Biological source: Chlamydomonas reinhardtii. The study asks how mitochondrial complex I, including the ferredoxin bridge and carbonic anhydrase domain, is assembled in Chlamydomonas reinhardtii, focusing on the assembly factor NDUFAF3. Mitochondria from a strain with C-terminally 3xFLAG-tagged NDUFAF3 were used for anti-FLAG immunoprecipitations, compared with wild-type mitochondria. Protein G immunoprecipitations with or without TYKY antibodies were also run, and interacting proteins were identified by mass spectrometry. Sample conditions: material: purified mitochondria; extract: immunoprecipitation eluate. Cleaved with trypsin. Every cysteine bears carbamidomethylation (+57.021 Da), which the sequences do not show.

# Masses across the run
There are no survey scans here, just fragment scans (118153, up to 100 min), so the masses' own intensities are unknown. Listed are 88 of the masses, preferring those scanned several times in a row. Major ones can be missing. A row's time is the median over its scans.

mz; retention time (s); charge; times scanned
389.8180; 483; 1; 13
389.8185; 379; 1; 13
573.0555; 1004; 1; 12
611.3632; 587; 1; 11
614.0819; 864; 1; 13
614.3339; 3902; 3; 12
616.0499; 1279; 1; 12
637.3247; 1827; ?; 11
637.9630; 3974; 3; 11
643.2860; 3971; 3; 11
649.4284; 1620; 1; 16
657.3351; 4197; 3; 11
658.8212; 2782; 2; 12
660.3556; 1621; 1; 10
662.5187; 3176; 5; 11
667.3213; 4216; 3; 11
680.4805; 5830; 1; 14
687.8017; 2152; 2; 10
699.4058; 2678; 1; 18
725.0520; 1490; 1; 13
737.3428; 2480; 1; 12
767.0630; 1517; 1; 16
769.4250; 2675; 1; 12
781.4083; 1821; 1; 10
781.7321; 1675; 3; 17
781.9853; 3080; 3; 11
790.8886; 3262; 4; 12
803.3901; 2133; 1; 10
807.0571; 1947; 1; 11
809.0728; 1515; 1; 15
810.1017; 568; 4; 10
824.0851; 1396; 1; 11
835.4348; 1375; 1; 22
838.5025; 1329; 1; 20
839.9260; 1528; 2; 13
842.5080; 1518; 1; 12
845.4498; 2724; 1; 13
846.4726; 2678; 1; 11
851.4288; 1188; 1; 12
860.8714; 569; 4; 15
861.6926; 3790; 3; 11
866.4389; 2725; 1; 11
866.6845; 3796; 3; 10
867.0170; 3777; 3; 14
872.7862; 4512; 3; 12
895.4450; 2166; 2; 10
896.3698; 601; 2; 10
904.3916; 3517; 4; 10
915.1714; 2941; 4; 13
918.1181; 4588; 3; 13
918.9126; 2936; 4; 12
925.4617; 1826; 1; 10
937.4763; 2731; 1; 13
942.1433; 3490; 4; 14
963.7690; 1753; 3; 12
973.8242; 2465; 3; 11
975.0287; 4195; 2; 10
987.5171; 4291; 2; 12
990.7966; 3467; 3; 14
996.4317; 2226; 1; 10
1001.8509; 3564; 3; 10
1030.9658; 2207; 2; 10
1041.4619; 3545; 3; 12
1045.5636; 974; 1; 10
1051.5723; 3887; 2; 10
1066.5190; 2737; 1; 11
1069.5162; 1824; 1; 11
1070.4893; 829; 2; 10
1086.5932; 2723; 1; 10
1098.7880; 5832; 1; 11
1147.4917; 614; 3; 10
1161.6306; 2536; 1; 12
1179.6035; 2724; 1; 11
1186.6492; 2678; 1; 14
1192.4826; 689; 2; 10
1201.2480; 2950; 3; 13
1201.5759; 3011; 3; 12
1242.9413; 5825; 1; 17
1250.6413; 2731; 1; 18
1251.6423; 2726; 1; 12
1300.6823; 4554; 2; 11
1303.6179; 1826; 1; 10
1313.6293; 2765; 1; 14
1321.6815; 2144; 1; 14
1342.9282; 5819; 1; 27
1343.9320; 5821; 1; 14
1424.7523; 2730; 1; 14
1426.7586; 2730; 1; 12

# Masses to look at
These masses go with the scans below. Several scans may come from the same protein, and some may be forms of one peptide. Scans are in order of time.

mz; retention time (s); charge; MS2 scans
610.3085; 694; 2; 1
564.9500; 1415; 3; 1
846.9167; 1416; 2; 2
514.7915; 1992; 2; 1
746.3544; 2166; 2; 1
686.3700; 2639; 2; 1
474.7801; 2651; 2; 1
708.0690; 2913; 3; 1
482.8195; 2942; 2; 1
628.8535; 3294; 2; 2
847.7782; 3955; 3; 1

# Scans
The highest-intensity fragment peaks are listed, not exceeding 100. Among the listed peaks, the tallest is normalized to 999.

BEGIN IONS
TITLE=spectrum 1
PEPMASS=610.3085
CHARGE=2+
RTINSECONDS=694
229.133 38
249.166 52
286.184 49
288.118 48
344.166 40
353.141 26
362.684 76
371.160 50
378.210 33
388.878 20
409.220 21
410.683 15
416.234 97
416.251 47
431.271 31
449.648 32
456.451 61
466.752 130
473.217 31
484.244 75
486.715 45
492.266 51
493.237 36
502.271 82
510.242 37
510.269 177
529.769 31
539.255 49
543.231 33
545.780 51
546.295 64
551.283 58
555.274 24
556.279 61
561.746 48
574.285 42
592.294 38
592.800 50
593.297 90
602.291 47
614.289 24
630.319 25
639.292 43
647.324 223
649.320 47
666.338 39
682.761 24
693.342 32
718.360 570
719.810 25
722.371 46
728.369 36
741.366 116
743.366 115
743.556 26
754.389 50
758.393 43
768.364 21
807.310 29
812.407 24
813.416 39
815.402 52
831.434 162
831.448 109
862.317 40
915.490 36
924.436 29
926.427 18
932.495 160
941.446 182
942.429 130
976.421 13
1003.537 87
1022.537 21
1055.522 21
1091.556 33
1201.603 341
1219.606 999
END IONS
Possible peptides:
#1 ESATIAHTYAR | 0.99
Labelled peaks: 409.220 -> y3, 510.269 -> y4, 647.324 -> y5, 718.360 -> y6, 831.448 -> y7, 416.234 -> y7^2+, 932.495 -> y8, 466.752 -> y8^2+, 1003.537 -> y9, 502.271 -> y9^2+, 545.780 -> y10^2+, 288.118 -> b3, 229.133 -> y2-17, 492.266 -> y4-18, 493.237 -> y4-17, 371.160 -> b4-18, 484.244 -> b5-18, 555.274 -> b6-18, 1219.606 -> precursor, 473.217 -> AHTY internal

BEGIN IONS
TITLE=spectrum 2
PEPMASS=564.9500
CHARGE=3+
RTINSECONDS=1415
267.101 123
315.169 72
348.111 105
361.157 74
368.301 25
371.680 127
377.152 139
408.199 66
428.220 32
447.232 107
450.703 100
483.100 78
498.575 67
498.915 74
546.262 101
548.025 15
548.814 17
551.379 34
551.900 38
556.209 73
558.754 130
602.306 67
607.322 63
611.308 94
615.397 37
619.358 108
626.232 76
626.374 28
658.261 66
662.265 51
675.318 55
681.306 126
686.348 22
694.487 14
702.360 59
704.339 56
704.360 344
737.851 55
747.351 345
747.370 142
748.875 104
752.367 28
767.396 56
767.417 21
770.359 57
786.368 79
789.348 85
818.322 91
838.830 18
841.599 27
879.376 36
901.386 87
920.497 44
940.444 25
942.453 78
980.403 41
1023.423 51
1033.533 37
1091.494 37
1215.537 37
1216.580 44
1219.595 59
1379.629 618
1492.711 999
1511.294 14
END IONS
Possible peptides:
#1 TVICGENSKPSLEMK | 0.90
Labelled peaks: 704.360 -> y6, 1033.533 -> y9, 1219.595 -> y11, 1379.629 -> y12, 1492.711 -> y13, 686.348 -> y6-18, 681.306 -> y12-18^2+, 737.851 -> y13-18^2+

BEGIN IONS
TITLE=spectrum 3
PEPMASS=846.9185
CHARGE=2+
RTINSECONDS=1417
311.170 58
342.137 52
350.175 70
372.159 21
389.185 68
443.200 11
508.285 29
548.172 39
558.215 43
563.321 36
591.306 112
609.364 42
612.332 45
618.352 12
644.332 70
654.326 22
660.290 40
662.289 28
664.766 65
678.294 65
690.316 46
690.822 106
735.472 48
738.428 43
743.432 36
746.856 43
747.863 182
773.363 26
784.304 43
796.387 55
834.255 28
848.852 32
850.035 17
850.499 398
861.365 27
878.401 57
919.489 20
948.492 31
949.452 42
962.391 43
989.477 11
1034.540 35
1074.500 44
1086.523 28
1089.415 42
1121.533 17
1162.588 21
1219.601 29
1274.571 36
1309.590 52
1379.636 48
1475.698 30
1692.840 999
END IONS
Possible peptides:
#1 TVICGENSKPSLEMK | 0.90
Labelled peaks: 919.489 -> y8, 1162.588 -> y10, 1219.601 -> y11, 1379.636 -> y12, 690.316 -> y12^2+, 746.856 -> y13^2+, 796.387 -> y14^2+, 660.290 -> b6, 861.365 -> b8, 989.477 -> b9, 1086.523 -> b10, 389.185 -> y3-18, 1475.698 -> y13-17

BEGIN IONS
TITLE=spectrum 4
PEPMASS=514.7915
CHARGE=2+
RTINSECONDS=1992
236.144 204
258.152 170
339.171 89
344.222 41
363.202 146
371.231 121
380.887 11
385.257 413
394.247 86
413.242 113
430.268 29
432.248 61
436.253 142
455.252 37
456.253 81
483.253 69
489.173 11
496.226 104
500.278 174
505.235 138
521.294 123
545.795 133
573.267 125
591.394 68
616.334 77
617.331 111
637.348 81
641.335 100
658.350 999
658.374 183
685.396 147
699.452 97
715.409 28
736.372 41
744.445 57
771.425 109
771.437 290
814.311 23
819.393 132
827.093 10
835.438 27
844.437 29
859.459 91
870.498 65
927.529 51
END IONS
Possible peptides:
#1 TGVISADPLR | 0.99
Labelled peaks: 385.257 -> y3, 500.278 -> y4, 658.350 -> y6, 771.437 -> y7, 870.498 -> y8, 927.529 -> y9, 371.231 -> b4, 483.253 -> y4-17, 641.335 -> y6-17

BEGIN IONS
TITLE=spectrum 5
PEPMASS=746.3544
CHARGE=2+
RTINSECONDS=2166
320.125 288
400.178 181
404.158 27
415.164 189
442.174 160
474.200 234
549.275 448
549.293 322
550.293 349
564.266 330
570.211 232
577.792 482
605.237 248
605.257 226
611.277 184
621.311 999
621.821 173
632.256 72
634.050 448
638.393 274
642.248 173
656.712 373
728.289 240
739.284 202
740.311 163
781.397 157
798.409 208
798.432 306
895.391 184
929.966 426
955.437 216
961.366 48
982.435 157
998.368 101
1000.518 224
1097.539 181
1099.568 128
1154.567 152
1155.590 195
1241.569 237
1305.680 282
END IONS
Possible peptides:
#1 SYSGPMACAAHVLK | 0.90
Labelled peaks: 638.393 -> y6, 798.432 -> y7, 1000.518 -> y9, 1097.539 -> y10, 549.275 -> y10^2+, 1154.567 -> y11, 577.792 -> y11^2+, 621.311 -> y12^2+, 781.397 -> y7-17, 320.125 -> b3-18, 474.200 -> b5-18, 605.237 -> b6-18

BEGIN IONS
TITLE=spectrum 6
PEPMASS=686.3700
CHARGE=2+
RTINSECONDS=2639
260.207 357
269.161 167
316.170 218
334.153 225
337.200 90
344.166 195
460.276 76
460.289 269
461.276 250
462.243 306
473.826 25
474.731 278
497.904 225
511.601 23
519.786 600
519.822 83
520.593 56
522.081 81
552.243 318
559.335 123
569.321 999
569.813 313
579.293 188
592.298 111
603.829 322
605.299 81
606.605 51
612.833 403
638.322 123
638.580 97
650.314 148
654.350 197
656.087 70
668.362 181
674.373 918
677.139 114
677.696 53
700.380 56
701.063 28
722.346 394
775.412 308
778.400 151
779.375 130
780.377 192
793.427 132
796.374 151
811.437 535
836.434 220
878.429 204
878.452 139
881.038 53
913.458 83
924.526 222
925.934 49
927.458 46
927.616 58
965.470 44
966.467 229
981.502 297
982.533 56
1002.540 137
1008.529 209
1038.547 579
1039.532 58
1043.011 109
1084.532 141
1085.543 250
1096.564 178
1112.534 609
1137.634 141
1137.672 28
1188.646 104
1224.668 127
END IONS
Possible peptides:
#1 FSVGGLHDVAEIK | 0.99
Labelled peaks: 460.276 -> y4, 559.335 -> y5, 674.373 -> y6, 811.437 -> y7, 924.526 -> y8, 1038.547 -> y10, 519.786 -> y10^2+, 1137.634 -> y11, 569.321 -> y11^2+, 1224.668 -> y12, 612.833 -> y12^2+, 1112.534 -> b11, 793.427 -> y7-18, 603.829 -> y12-18^2+, 316.170 -> b3-18, 965.470 -> b10-18

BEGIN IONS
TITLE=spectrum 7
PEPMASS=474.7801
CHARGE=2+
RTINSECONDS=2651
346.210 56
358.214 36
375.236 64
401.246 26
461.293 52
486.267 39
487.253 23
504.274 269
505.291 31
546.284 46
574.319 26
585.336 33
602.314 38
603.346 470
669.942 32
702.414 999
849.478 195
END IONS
Possible peptides:
#1 VFVVELSR | 0.99
Labelled peaks: 375.236 -> y3, 504.274 -> y4, 603.346 -> y5, 702.414 -> y6, 849.478 -> y7, 346.210 -> b3, 574.319 -> b5, 486.267 -> y4-18, 487.253 -> y4-17, 585.336 -> y5-18

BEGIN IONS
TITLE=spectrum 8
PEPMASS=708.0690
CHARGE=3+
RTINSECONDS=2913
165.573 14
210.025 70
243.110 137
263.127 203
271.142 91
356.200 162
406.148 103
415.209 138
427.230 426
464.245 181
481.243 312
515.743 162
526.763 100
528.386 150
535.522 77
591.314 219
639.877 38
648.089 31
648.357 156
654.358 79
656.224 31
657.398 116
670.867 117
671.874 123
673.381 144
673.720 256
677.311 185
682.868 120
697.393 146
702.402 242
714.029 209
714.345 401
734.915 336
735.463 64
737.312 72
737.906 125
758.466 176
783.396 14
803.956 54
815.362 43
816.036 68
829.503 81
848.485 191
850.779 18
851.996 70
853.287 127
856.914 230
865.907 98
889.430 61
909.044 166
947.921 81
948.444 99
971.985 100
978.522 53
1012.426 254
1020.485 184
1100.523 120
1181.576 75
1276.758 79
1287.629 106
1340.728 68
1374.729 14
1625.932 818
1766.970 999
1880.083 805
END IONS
Possible peptides:
#1 NQLAAGVKPPGM[Oxidation]IATGINVVR | 0.90
Labelled peaks: 657.398 -> y6, 758.466 -> y7, 829.503 -> y8, 1340.728 -> y13, 670.867 -> y13^2+, 734.915 -> y14^2+, 848.485 -> y17^2+, 1766.970 -> y18, 1880.083 -> y19, 243.110 -> b2, 427.230 -> b4, 654.358 -> b7, 682.868 -> b14^2+, 803.956 -> y16-18^2+, 481.243 -> b5-17, 702.402 -> precursor-17^3+

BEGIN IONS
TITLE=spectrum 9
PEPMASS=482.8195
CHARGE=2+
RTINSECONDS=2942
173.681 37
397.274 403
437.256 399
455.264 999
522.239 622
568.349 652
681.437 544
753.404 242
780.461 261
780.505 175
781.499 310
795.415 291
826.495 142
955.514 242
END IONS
Possible peptides:
#1 ALVLLPGGPK | 0.90
Labelled peaks: 455.264 -> y5, 568.349 -> y6, 681.437 -> y7, 780.505 -> y8

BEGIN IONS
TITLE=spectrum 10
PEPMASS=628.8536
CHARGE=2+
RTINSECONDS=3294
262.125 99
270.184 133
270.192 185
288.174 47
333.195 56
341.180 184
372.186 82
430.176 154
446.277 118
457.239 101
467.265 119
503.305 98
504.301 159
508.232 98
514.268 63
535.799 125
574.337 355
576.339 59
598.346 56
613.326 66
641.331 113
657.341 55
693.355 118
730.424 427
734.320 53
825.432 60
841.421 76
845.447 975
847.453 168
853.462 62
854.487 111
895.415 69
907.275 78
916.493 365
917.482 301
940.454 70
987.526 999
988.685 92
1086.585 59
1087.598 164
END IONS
Possible peptides:
#1 AVVAADGVAGLWK | 0.99
Labelled peaks: 333.195 -> y2, 446.277 -> y3, 503.305 -> y4, 574.337 -> y5, 730.424 -> y7, 845.447 -> y8, 916.493 -> y9, 987.526 -> y10, 1086.585 -> y11, 270.184 -> b3

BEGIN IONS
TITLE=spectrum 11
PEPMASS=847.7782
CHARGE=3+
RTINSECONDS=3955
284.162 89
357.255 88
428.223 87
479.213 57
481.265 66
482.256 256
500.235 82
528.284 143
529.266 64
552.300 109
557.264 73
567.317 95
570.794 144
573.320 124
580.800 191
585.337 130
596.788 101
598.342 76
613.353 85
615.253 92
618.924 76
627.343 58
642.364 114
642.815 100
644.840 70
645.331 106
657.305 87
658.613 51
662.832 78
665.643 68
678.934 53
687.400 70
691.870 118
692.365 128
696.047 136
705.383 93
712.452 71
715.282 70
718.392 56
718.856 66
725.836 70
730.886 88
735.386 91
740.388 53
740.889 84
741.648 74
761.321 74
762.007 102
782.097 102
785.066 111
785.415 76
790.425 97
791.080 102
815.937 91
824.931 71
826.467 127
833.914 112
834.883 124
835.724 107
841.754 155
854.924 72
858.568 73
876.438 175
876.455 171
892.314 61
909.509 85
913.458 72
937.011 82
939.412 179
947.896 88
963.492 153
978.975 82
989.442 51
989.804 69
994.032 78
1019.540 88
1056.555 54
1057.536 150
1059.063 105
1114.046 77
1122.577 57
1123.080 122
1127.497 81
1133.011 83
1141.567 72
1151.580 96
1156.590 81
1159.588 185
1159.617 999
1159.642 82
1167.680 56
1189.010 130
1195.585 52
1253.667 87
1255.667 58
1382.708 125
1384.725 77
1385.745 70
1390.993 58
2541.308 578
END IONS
Possible peptides:
#1 AVQEELDKLGGLEPVSPEFNITR | 0.90
Labelled peaks: 876.455 -> y7, 963.492 -> y8, 482.256 -> y8^2+, 1159.617 -> y10, 644.840 -> y11^2+, 791.080 -> y21^3+, 557.264 -> b5, 913.458 -> b8, 570.794 -> b11^2+, 1253.667 -> b12, 627.343 -> b12^2+, 1382.708 -> b13, 691.870 -> b13^2+, 740.388 -> b14^2+, 1384.725 -> y12-17, 692.365 -> y12-18^2+, 1122.577 -> b11-18, 824.931 -> b16-17^2+, 529.266 -> a5, 284.162 -> PVS internal, 500.235 -> QEEL internal, 740.889 -> b14^2+ isotope

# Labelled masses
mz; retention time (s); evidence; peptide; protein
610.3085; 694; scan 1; ESATIAHTYAR; Lon protease homolog (A0A2K3DPT0)
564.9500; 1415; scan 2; TVICGENSKPSLEMK; Mitochondrial substrate carrier protein (A8JHJ5)
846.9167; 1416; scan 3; TVICGENSKPSLEMK; Mitochondrial substrate carrier protein (A8JHJ5)
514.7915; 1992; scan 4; TGVISADPLR; Lon protease homolog (A0A2K3DPT0)
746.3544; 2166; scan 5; SYSGPMACAAHVLK; Mitochondrial substrate carrier protein (A8JHJ5)
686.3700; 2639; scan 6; FSVGGLHDVAEIK; Lon protease homolog (A0A2K3DPT0)
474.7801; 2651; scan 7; VFVVELSR; Lon protease homolog (A0A2K3DPT0)
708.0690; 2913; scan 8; NQLAAGVKPPGM[Oxidation]IATGINVVR; Mitochondrial substrate carrier protein (A8JHJ5)
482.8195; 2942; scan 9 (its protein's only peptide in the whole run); ALVLLPGGPK; tetrahydrofolate synthase (A0A2K3DT30) (rests on one peptide)
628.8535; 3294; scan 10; AVVAADGVAGLWK; Mitochondrial substrate carrier protein (A8JHJ5)
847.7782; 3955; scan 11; AVQEELDKLGGLEPVSPEFNITR; Lon protease homolog (A0A2K3DPT0)

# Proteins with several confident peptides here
- Scans 1, 4, 6, 7 and 11: 5 peptides of Lon protease homolog (CHLRE_06g281350v5, A0A2K3DPT0). These scans cover residues 103-110, 213-222, 390-412, 500-512 and 838-848 of its 1051 residues.
- Scans 2, 3, 5, 8 and 10: 4 peptides of Mitochondrial substrate carrier protein (CHLRE_15g641200v5, A8JHJ5). These scans cover residues 66-86, 120-134, 178-190 and 261-274 of its 315 residues.